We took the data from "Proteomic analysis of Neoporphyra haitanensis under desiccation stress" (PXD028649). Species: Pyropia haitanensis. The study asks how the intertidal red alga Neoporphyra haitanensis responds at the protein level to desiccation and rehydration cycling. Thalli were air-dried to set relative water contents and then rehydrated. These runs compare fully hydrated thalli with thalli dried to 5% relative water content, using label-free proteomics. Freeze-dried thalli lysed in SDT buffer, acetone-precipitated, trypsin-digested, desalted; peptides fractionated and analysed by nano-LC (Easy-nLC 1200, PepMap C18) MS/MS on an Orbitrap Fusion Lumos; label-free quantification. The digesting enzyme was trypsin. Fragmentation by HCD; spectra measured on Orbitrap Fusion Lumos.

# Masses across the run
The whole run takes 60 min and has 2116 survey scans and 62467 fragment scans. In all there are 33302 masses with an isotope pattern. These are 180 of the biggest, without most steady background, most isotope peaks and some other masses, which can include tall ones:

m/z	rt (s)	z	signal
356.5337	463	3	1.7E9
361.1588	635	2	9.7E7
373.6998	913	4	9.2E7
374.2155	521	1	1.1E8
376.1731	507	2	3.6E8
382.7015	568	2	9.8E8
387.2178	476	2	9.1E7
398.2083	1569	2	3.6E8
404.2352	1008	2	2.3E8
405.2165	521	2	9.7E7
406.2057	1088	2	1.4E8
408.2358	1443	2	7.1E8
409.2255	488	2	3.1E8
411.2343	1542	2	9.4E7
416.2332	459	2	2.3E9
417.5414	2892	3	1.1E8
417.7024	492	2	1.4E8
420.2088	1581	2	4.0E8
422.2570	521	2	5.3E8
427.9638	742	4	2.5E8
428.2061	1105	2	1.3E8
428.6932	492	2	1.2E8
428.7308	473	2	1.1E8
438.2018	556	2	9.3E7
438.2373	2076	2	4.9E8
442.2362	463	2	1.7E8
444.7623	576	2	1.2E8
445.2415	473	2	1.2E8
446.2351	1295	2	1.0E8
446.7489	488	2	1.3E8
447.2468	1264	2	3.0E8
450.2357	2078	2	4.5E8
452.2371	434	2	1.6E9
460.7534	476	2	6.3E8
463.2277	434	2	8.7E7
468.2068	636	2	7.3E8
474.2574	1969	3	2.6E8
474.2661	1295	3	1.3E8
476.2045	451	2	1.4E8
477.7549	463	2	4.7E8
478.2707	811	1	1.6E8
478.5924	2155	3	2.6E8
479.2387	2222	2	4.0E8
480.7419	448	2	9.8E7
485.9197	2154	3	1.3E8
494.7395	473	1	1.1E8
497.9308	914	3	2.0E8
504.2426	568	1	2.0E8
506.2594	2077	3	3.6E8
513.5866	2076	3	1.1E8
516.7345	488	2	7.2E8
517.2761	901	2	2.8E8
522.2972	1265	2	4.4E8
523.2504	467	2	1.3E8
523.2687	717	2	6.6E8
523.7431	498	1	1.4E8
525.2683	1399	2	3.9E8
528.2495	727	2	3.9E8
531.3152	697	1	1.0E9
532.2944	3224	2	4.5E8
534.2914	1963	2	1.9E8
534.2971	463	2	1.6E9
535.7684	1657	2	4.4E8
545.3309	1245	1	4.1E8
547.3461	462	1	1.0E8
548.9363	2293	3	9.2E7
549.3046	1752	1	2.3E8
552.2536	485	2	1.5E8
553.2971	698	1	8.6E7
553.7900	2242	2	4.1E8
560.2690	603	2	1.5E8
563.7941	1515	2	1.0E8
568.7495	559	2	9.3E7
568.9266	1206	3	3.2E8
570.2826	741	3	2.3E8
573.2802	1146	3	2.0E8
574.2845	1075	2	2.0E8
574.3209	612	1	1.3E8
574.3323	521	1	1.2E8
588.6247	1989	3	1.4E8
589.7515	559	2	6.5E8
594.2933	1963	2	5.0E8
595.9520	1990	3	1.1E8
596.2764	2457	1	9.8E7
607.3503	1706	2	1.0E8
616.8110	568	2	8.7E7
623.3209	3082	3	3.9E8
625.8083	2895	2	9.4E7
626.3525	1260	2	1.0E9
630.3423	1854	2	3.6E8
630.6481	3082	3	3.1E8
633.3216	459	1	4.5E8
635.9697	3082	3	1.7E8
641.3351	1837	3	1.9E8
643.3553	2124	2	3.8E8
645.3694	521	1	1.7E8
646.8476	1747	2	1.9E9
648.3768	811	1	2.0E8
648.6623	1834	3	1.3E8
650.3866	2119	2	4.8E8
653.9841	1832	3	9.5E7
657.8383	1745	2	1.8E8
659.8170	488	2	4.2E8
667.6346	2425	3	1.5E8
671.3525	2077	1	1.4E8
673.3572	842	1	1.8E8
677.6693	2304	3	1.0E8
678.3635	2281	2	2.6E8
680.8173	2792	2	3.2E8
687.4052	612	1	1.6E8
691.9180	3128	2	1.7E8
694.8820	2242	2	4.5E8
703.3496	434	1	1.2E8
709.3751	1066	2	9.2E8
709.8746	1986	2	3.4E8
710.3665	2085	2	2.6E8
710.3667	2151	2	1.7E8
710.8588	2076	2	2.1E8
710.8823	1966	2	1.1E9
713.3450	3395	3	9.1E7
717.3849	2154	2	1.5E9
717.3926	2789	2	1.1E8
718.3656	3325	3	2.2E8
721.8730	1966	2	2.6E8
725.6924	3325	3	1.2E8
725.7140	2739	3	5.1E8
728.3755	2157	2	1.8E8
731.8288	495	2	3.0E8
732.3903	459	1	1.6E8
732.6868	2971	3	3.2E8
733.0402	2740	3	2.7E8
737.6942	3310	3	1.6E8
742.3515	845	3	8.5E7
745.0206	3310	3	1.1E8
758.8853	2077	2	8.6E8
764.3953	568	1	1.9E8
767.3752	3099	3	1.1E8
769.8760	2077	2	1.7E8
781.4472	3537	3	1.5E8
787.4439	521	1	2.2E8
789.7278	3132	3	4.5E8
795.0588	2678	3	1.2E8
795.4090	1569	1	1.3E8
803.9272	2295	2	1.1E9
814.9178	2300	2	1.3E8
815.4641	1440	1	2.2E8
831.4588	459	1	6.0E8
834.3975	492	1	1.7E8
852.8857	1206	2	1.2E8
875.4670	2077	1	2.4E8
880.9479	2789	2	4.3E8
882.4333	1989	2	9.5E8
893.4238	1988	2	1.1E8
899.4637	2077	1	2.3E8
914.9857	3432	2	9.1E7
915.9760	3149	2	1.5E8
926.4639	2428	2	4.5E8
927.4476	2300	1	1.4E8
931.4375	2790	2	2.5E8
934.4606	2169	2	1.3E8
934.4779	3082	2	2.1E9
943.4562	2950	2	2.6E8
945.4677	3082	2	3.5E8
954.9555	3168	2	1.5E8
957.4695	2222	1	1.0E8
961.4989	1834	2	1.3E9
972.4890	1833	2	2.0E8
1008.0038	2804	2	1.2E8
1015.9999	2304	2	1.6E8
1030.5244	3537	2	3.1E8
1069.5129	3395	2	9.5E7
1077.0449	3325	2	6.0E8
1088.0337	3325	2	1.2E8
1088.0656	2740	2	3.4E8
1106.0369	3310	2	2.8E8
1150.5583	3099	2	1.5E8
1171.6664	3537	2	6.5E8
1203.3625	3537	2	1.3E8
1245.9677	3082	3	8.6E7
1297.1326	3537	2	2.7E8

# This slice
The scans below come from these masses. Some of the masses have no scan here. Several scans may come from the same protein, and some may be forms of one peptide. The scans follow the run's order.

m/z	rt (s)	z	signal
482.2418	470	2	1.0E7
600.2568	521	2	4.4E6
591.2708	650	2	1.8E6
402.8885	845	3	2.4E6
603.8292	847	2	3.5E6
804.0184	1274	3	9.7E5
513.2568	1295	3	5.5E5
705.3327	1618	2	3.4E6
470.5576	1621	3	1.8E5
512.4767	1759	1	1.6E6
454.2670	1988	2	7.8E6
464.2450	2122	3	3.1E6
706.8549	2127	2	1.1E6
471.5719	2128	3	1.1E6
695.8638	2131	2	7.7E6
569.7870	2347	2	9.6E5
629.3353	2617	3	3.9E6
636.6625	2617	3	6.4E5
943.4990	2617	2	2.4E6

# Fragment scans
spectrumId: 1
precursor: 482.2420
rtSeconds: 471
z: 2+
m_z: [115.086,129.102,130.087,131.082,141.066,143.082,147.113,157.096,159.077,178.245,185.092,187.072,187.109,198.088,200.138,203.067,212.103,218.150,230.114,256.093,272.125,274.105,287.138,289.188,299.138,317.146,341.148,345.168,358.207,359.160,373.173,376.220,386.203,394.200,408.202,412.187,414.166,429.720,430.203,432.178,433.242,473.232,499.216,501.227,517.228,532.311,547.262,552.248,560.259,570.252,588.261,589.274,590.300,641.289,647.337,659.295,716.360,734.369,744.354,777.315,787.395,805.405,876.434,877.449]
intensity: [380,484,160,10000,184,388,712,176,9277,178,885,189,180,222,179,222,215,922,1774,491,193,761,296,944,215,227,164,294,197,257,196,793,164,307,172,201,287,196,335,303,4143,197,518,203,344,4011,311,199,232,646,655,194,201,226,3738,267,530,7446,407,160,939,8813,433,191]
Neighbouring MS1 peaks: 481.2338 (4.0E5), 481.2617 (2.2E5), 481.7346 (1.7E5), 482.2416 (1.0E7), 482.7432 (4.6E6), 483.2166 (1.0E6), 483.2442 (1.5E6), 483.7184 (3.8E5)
Rank 1: SAASDVGSAAK
P(correct): 0.99
Source protein: Uncharacterized protein (I4F81_003663, A0ACC3BST7, Pyropia yezoensis)
Explained peaks: int AA-28 at 115.086, y(1)-18 at 129.102, y(1)-17 at 130.087, a(2) at 131.082, b(2)-18 at 141.066, int AA at 143.082, y(1) at 147.113, int VG at 157.096, b(2) at 159.077, y(2)-18 at 200.138, int SD at 203.067, b(3)-18 at 212.103, y(2) at 218.150, b(3) at 230.114, int ASD-18 at 256.093, int DVG at 272.125, int ASD at 274.105, int GSAA at 287.138, y(3) at 289.188, b(4)-18 at 299.138, b(4) at 317.146, y(4)-18 at 358.207, int ASDV at 373.173, y(4) at 376.220, y(9)-18^2 at 394.200, b(5)-18 at 414.166, y(10)-18^2 at 429.720, b(5) at 432.178, y(5) at 433.242, precursor-18^2 at 473.232, y(6) at 532.311, b(7)-18 at 570.252, b(7) at 588.261, y(7) at 647.337, y(8)-18 at 716.360, y(8) at 734.369, y(9)-18 at 787.395, y(9) at 805.405

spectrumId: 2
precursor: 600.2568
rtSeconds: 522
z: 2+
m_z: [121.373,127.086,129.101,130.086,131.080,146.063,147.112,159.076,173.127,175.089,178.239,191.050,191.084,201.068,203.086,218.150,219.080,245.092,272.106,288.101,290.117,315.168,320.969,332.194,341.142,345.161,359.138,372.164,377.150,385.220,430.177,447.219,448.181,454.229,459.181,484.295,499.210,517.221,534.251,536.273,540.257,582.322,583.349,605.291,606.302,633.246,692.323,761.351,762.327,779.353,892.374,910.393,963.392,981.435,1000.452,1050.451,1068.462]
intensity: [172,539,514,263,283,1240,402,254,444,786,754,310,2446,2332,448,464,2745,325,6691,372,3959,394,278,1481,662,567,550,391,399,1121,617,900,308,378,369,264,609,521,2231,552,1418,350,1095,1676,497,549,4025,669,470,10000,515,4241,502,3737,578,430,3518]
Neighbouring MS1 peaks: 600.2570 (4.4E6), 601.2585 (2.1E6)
Rank 1: MSAMSSASDNAK
P(correct): 0.99
Source protein: Uncharacterized protein (I4F81_012240, A0ACC3CHW7, Pyropia yezoensis)
Explained peaks: y(1)-18 at 129.101, y(1)-17 at 130.086, int SA-28 at 131.080, y(1) at 147.112, int SA at 159.076, int AM-28 at 175.089, a(2) at 191.084, b(2)-18 at 201.068, int AM at 203.086, y(2) at 218.150, b(2) at 219.080, b(3)-18 at 272.106, b(3) at 290.117, y(3)-17 at 315.168, y(3) at 332.194, int SAMS at 377.150, y(4) at 447.219, y(5)-17 at 517.221, y(5) at 534.251, y(6) at 605.291, y(7) at 692.323, y(8)-18 at 761.351, y(8)-17 at 762.327, y(8) at 779.353, y(9)-18 at 892.374, y(9) at 910.393, y(10) at 981.435, y(11)-18 at 1050.451, y(11) at 1068.462

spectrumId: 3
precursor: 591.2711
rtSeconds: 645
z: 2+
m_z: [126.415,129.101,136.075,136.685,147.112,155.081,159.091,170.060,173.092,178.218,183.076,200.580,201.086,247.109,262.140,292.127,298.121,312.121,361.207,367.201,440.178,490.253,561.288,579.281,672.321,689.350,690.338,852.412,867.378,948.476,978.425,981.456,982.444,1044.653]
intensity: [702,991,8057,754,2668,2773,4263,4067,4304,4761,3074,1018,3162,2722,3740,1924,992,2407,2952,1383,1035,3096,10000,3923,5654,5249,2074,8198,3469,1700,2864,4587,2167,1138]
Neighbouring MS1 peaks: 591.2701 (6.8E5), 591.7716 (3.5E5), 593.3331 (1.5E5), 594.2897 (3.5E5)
Rank 1: EAEYQAEVDK
P(correct): 0.99
Source protein: Uncharacterized protein (I4F81_001501, A0ACC3BLW1, Pyropia yezoensis)
Explained peaks: y(1)-18 at 129.101, immonium Y at 136.075, y(1) at 147.112, a(2) at 173.092, b(2)-18 at 183.076, b(2) at 201.086, y(2) at 262.140, int YQ at 292.127, b(3)-18 at 312.121, y(3) at 361.207, y(4) at 490.253, y(5) at 561.288, y(6)-17 at 672.321, y(6) at 689.350, y(7) at 852.412, y(8) at 981.456

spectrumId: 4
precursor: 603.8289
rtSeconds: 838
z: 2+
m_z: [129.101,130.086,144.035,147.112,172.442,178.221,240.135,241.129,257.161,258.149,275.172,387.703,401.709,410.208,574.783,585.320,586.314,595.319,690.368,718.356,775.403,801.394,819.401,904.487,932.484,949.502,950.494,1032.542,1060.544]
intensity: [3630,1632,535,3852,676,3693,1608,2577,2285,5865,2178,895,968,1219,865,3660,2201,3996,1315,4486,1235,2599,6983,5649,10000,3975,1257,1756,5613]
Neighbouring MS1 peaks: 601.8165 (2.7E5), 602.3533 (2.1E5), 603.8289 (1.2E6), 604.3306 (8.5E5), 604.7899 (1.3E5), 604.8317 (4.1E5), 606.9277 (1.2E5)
Rank 1: TRPFSETLQK
P(correct): 0.99
Source protein: Uncharacterized protein (I4F81_012240, A0ACC3CHW7, Pyropia yezoensis)
Explained peaks: y(1)-18 at 129.101, y(1)-17 at 130.086, y(1) at 147.112, b(2)-17 at 241.129, y(2)-18 at 257.161, y(2)-17 at 258.149, y(2) at 275.172, b(7)^2 at 410.208, precursor-17^2 at 595.319, b(6) at 718.356, b(7)-18 at 801.394, b(7) at 819.401, a(8) at 904.487, b(8) at 932.484, y(8) at 949.502, b(9) at 1060.544

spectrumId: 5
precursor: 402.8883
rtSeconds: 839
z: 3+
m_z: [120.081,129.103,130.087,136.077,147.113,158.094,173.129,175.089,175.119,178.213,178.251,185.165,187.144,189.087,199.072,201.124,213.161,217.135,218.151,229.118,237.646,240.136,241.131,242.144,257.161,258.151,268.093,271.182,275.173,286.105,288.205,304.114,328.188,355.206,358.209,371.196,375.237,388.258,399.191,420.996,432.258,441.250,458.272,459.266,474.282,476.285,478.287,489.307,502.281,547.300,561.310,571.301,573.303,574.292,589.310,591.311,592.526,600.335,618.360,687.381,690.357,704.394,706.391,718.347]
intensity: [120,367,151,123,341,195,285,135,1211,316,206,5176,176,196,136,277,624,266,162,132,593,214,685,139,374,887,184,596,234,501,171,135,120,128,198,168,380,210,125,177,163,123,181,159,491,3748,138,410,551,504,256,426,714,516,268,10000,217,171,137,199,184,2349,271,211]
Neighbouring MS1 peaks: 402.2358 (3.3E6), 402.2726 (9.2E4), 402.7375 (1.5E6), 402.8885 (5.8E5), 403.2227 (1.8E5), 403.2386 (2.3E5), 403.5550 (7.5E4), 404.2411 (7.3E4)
Same neutral mass as scan 4, at another charge and at about the same time. The peaks in common include scan 4's b(6), y(1) and y(2).
Rank 1: TRPFSETLQK
P(correct): 0.90
Source protein: Uncharacterized protein (I4F81_012240, A0ACC3CHW7, Pyropia yezoensis)
Explained peaks: immonium F at 120.081, y(1)-18 at 129.103, y(1)-17 at 130.087, y(1) at 147.113, b(2)-17 at 241.131, y(2)-18 at 257.161, b(2) at 258.151, y(2) at 275.173, b(3) at 355.206, y(3) at 388.258, a(4) at 474.282, y(4) at 489.307, b(4) at 502.281, b(5)-18 at 571.301, b(5) at 589.310, y(5)-18 at 600.335, a(6) at 690.357, b(6) at 718.347
Apparently also in the isolation window: VIDTSIR (2+, m/z 402.24): y(1) at 175.119, b(2) at 213.161, y(2) at 288.205, b(3) at 328.188, y(3) at 375.237, y(4) at 476.285, y(5) at 591.311, y(6) at 704.394

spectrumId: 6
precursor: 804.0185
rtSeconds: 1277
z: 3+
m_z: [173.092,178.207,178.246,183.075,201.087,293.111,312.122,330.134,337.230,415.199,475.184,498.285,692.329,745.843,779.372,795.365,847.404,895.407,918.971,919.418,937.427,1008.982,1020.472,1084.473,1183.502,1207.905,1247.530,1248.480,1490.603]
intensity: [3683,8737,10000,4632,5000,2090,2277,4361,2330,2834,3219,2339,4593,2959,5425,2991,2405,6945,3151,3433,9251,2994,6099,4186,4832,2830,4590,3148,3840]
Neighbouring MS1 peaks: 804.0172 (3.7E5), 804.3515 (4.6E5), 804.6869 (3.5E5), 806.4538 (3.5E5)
Rank 1: EAEYQAEVDKYM(ox)GTSGTETER
P(correct): 0.90
Source protein: Uncharacterized protein (I4F81_001501, A0ACC3BLW1, Pyropia yezoensis)
Explained peaks: a(2) at 173.092, b(2)-18 at 183.075, b(2) at 201.087, b(3)-18 at 312.122, b(3) at 330.134, b(4)-18 at 475.184, y(6) at 692.329, y(13)^2 at 745.843, y(7) at 779.372, y(14)^2 at 795.365, y(16)^2 at 895.407, y(9)-18 at 919.418, y(9) at 937.427, y(10)-64 at 1020.472, y(10) at 1084.473, y(11) at 1247.530

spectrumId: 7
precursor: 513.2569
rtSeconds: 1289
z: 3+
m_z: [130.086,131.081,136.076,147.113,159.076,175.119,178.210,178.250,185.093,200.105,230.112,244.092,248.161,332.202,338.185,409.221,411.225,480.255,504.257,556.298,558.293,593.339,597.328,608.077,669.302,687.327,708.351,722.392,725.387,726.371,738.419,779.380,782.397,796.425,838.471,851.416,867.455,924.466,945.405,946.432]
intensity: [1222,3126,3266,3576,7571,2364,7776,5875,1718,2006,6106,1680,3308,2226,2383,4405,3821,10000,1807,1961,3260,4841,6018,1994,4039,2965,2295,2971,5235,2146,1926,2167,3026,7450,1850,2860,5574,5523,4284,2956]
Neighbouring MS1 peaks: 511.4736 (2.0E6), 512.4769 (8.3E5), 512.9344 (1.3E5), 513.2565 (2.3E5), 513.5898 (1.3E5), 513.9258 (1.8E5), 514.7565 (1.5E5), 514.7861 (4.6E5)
Rank 1: KAASEAEEEIAAYR
P(correct): 0.98
Source protein: Uncharacterized protein (I4F81_001501, A0ACC3BLW1, Pyropia yezoensis)
Explained peaks: immonium Y at 136.076, y(1) at 175.119, int AAS at 230.112, y(2) at 338.185, y(3) at 409.221, y(4) at 480.255, b(6) at 558.293, y(5) at 593.339, b(7) at 687.327, y(6) at 722.392, y(7) at 851.416, b(9) at 945.405

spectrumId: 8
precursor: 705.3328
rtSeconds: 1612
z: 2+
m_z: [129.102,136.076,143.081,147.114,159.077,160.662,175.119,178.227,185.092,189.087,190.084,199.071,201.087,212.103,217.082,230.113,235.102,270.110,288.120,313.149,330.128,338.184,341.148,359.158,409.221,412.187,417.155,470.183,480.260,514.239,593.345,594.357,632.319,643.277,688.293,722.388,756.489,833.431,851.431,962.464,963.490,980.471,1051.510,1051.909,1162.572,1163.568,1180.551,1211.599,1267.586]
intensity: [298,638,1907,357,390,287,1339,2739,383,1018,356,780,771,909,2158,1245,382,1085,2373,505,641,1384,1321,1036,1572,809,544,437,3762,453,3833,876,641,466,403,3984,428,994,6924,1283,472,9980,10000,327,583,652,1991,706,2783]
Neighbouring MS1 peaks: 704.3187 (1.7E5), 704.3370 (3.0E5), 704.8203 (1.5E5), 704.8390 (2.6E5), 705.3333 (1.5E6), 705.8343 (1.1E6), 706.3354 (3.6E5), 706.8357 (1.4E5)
Relative to scan 7, the neutral mass is about 128.10 Da lighter. The peaks in common include scan 7's y(1), y(2), y(3), y(4), y(5), y(6) and y(7).
Rank 1: AASEAEEEIAAYR
P(correct): 0.99
Source protein: Uncharacterized protein (I4F81_001501, A0ACC3BLW1, Pyropia yezoensis)
Explained peaks: immonium Y at 136.076, b(2) at 143.081, int AS at 159.077, y(1) at 175.119, int SE-28 at 189.087, int SE-18 at 199.071, int EA at 201.087, b(3)-18 at 212.103, int SE at 217.082, b(3) at 230.113, int ASE-18 at 270.110, int ASE at 288.120, int EAE at 330.128, y(2) at 338.184, b(4)-18 at 341.148, b(4) at 359.158, y(3) at 409.221, b(5)-18 at 412.187, y(4) at 480.260, y(5) at 593.345, y(6) at 722.388, y(7) at 851.431, y(8)-18 at 962.464, y(8) at 980.471, y(9) at 1051.510, y(10) at 1180.551, y(11) at 1267.586

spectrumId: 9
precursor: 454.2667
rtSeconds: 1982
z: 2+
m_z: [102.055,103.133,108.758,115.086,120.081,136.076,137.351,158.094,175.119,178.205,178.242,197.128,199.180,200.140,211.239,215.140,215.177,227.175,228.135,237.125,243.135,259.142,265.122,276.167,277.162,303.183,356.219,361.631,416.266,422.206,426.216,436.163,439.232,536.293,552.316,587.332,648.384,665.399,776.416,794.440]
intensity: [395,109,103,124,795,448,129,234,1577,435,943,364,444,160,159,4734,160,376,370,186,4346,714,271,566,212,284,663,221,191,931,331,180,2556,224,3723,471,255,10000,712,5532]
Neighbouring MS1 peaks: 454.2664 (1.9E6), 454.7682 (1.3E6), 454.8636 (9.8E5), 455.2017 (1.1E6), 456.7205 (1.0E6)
Rank 1: IELLYTR
P(correct): 0.99
Source protein: Uncharacterized protein (I4F81_012240, A0ACC3CHW7, Pyropia yezoensis)
Explained peaks: immonium E at 102.055, immonium Y at 136.076, y(1)-17 at 158.094, y(1) at 175.119, int LL-28 at 199.180, a(2) at 215.140, int LL at 227.175, b(2) at 243.135, y(2)-17 at 259.142, y(2) at 276.167, b(3) at 356.219, y(3)-17 at 422.206, y(3) at 439.232, y(4) at 552.316, y(5) at 665.399, y(6) at 794.440

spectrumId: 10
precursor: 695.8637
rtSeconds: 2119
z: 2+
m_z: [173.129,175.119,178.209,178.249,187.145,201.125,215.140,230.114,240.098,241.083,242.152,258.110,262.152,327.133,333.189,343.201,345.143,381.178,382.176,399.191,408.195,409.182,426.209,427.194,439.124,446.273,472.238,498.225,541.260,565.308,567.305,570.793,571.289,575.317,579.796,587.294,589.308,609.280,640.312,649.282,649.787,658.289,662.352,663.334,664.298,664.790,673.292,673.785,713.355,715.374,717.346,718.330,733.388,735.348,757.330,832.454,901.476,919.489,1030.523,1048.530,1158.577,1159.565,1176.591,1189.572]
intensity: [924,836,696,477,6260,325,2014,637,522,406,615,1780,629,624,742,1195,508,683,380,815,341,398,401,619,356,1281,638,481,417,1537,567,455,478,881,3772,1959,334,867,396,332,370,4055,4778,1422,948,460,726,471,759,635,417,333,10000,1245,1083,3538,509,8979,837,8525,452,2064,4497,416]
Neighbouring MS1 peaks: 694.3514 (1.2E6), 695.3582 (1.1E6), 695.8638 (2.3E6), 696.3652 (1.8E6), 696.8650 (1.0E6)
Rank 1: TLQESVASELASR
P(correct): 0.99
Source protein: Uncharacterized protein (I4F81_012240, A0ACC3CHW7, Pyropia yezoensis)
Explained peaks: y(1) at 175.119, a(2) at 187.145, b(2) at 215.140, int QE-28 at 230.114, int QE-18 at 240.098, int LQ at 242.152, int QE at 258.110, y(2) at 262.152, int QES-18 at 327.133, y(3) at 333.189, b(3) at 343.201, int QES at 345.143, y(4) at 446.273, b(4) at 472.238, b(5)-18 at 541.260, y(5) at 575.317, y(11)-18^2 at 579.796, y(6) at 662.352, y(7)-18 at 715.374, y(7) at 733.388, y(8) at 832.454, y(9)-18 at 901.476, y(9) at 919.489, y(10)-18 at 1030.523, y(10) at 1048.530, y(11)-18 at 1158.577, y(11)-17 at 1159.565, y(11) at 1176.591

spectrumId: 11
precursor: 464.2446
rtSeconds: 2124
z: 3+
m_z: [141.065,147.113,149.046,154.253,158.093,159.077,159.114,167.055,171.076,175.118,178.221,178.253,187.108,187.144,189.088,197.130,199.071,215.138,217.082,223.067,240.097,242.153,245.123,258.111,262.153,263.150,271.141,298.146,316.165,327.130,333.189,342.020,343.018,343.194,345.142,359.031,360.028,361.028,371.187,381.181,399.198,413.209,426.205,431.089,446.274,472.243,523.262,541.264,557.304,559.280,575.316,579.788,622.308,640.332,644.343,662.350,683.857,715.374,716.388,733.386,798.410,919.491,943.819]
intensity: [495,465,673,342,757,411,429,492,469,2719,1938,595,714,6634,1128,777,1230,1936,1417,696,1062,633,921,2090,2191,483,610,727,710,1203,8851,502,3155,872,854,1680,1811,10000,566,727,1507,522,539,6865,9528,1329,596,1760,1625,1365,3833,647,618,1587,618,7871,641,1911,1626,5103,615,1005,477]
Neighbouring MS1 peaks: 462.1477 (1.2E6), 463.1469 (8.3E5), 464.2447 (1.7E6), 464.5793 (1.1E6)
Same neutral mass as scan 10, in a different charge state and at about the same time. Recurring here: scan 10's y(1), y(2), y(3), y(4), y(5), y(6), y(7) and y(9).
Rank 1: TLQESVASELASR
P(correct): 0.99
Source protein: Uncharacterized protein (I4F81_012240, A0ACC3CHW7, Pyropia yezoensis)
Explained peaks: int AS-18 at 141.065, y(1)-17 at 158.093, int AS at 159.077, int SV-28 at 159.114, y(1) at 175.118, int SV at 187.108, a(2) at 187.144, int ES-28 at 189.088, b(2)-18 at 197.130, int ES-18 at 199.071, b(2) at 215.138, int ES at 217.082, int QE-18 at 240.097, int LQ at 242.153, y(2)-17 at 245.123, int QE at 258.111, y(2) at 262.153, y(3)-17 at 316.165, int QES-18 at 327.130, y(3) at 333.189, b(3) at 343.194, int QES at 345.142, y(4) at 446.274, b(4) at 472.243, b(5)-18 at 541.264, y(5)-18 at 557.304, b(5) at 559.280, y(5) at 575.316, y(11)-18^2 at 579.788, b(6)-18 at 640.332, y(6)-18 at 644.343, y(6) at 662.350, y(7)-18 at 715.374, y(7) at 733.386, b(8)-18 at 798.410, y(9) at 919.491

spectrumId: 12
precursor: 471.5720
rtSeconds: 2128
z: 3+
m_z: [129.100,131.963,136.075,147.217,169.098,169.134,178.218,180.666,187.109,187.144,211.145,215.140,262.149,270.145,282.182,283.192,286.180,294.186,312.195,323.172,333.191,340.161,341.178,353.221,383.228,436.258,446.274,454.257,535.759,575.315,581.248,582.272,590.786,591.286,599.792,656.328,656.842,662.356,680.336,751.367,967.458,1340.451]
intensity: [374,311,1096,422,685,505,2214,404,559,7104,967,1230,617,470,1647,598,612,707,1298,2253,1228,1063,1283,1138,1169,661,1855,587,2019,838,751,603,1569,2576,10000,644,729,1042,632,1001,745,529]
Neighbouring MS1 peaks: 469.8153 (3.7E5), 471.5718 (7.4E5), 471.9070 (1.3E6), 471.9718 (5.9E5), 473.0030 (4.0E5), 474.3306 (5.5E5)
Against scan 10, this peptide measures about 21.98 Da heavier. Shared peaks include scan 10's b(2), y(2), y(3), y(4), y(5) and y(6).
Rank 1: TLQESVASELASR + a sodium ion in place of a proton (+21.982 Da) (site open)
P(correct): 0.90
Source protein: Uncharacterized protein (I4F81_012240, A0ACC3CHW7, Pyropia yezoensis)
Explained peaks: int SV-18 at 169.098, int SV at 187.109, a(2) at 187.144, b(2) at 215.140, y(2) at 262.149, y(3) at 333.191, y(4) at 446.274, y(10)^2 at 535.759, y(5) at 575.315, b(5) at 581.248, y(11)-18^2 at 590.786, y(11)^2 at 599.792, y(12)^2 at 656.328, y(6) at 662.356, b(7) at 751.367

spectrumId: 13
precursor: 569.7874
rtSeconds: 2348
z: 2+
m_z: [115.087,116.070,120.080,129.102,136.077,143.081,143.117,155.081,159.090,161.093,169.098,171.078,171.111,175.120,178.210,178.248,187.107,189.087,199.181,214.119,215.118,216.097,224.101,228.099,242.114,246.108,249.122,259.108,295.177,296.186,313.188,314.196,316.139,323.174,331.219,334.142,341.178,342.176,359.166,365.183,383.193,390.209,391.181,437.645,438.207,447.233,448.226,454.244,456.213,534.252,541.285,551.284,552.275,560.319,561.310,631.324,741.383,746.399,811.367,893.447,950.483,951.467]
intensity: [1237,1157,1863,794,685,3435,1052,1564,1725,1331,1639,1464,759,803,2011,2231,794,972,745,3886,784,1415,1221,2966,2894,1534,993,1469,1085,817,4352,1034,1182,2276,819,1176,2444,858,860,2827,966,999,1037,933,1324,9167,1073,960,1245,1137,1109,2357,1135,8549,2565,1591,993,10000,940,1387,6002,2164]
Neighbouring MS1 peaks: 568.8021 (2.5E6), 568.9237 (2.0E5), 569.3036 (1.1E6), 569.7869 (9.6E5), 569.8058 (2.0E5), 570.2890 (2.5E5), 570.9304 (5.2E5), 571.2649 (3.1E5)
Rank 1: STGFWLGSAGR
P(correct): 0.99
Source protein: Uncharacterized protein (I4F81_000600, A0ACC3BJ73, Pyropia yezoensis)
Explained peaks: immonium F at 120.080, int LG-28 at 143.117, immonium W at 159.090, a(2) at 161.093, b(2)-18 at 171.078, int LG at 171.111, y(1) at 175.120, b(2) at 189.087, int GSA at 216.097, b(3)-18 at 228.099, b(3) at 246.108, y(7)-17^2 at 365.183, y(4) at 390.209, y(5) at 447.233, y(6) at 560.319, y(7) at 746.399, y(8) at 893.447, y(9) at 950.483

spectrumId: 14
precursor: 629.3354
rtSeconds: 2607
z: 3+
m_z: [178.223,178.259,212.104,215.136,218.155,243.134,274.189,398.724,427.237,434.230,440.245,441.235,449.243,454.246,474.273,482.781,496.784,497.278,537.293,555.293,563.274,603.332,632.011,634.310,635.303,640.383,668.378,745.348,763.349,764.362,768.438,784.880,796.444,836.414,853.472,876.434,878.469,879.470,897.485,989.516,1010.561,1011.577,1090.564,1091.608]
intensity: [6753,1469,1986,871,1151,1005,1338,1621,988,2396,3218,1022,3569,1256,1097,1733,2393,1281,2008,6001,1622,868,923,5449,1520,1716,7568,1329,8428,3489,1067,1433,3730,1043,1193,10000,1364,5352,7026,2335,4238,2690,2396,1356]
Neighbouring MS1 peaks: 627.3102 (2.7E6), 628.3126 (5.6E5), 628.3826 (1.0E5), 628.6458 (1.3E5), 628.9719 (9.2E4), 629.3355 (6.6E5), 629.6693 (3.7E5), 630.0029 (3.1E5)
Rank 1: RPAETIQTLLEAESEAK
P(correct): 0.99
Source protein: Uncharacterized protein (I4F81_001501, A0ACC3BLW1, Pyropia yezoensis)
Explained peaks: y(2) at 218.155, int LE at 243.134, b(7)^2 at 398.724, y(4) at 434.230, b(8)-18^2 at 440.245, b(8)^2 at 449.243, b(4) at 454.246, b(9)-18^2 at 496.784, b(9)-17^2 at 497.278, b(5) at 555.293, y(5) at 563.274, y(6) at 634.310, a(6) at 640.383, b(6) at 668.378, y(7)-18 at 745.348, y(7) at 763.349, a(7) at 768.438, b(7) at 796.444, y(8) at 876.434, b(8)-18 at 879.470, b(8) at 897.485, y(9) at 989.516, b(9) at 1010.561, y(10) at 1090.564

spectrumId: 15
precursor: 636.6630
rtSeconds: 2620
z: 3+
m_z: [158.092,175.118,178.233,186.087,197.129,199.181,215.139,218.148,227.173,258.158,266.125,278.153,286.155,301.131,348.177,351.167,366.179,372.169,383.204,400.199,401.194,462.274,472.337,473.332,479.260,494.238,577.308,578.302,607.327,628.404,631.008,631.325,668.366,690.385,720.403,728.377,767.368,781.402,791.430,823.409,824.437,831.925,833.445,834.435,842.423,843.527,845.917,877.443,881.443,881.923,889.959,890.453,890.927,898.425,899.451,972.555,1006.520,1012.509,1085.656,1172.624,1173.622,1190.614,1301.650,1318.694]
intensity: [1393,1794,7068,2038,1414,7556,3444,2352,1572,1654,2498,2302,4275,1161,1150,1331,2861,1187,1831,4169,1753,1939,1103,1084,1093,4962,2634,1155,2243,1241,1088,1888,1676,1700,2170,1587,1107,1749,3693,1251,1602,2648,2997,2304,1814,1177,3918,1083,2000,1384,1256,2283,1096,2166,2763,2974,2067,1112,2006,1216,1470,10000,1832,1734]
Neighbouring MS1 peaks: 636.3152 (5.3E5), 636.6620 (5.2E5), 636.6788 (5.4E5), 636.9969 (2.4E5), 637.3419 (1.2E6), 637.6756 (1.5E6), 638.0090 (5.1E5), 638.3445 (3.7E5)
Rank 1: unidentified

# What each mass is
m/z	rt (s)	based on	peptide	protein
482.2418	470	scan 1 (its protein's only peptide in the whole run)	SAASDVGSAAK	Uncharacterized protein (A0ACC3BST7) (rests on one peptide)
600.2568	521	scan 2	MSAMSSASDNAK	Uncharacterized protein (A0ACC3CHW7)
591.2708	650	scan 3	EAEYQAEVDK	Uncharacterized protein (A0ACC3BLW1)
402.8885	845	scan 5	TRPFSETLQK	Uncharacterized protein (A0ACC3CHW7)
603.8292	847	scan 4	TRPFSETLQK	Uncharacterized protein (A0ACC3CHW7)
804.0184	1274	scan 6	EAEYQAEVDKYM(ox)GTSGTETER	Uncharacterized protein (A0ACC3BLW1)
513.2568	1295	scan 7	KAASEAEEEIAAYR	Uncharacterized protein (A0ACC3BLW1)
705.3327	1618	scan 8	AASEAEEEIAAYR	Uncharacterized protein (A0ACC3BLW1)
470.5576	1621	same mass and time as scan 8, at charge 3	AASEAEEEIAAYR	Uncharacterized protein (A0ACC3BLW1)
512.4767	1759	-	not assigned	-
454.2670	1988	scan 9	IELLYTR	Uncharacterized protein (A0ACC3CHW7)
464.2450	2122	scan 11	TLQESVASELASR	Uncharacterized protein (A0ACC3CHW7)
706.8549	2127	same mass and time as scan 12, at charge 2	TLQESVASELASR plus a sodium ion in place of a proton (+21.982 Da), site not determined	Uncharacterized protein (A0ACC3CHW7)
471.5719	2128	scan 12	TLQESVASELASR and a sodium ion in place of a proton (+21.982 Da), position not fixed by the fragments	Uncharacterized protein (A0ACC3CHW7)
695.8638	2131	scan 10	TLQESVASELASR	Uncharacterized protein (A0ACC3CHW7)
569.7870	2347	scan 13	STGFWLGSAGR	Uncharacterized protein (A0ACC3BJ73)
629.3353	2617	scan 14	RPAETIQTLLEAESEAK	Uncharacterized protein (A0ACC3BLW1)
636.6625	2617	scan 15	not assigned	-
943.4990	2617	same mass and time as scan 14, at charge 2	RPAETIQTLLEAESEAK	Uncharacterized protein (A0ACC3BLW1)

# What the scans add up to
- Scans 2, 4, 5, 9, 10, 11 and 12: 4 peptides of Uncharacterized protein (I4F81_012240, A0ACC3CHW7, Pyropia yezoensis). These scans cover residues 95-104, 222-228 and 311-335 of its 366 residues.
- Scans 3, 6, 7, 8 and 14: 5 peptides of Uncharacterized protein (I4F81_001501, A0ACC3BLW1, Pyropia yezoensis). These scans cover residues 5-21, 37-50 and 54-74 of its 118 residues.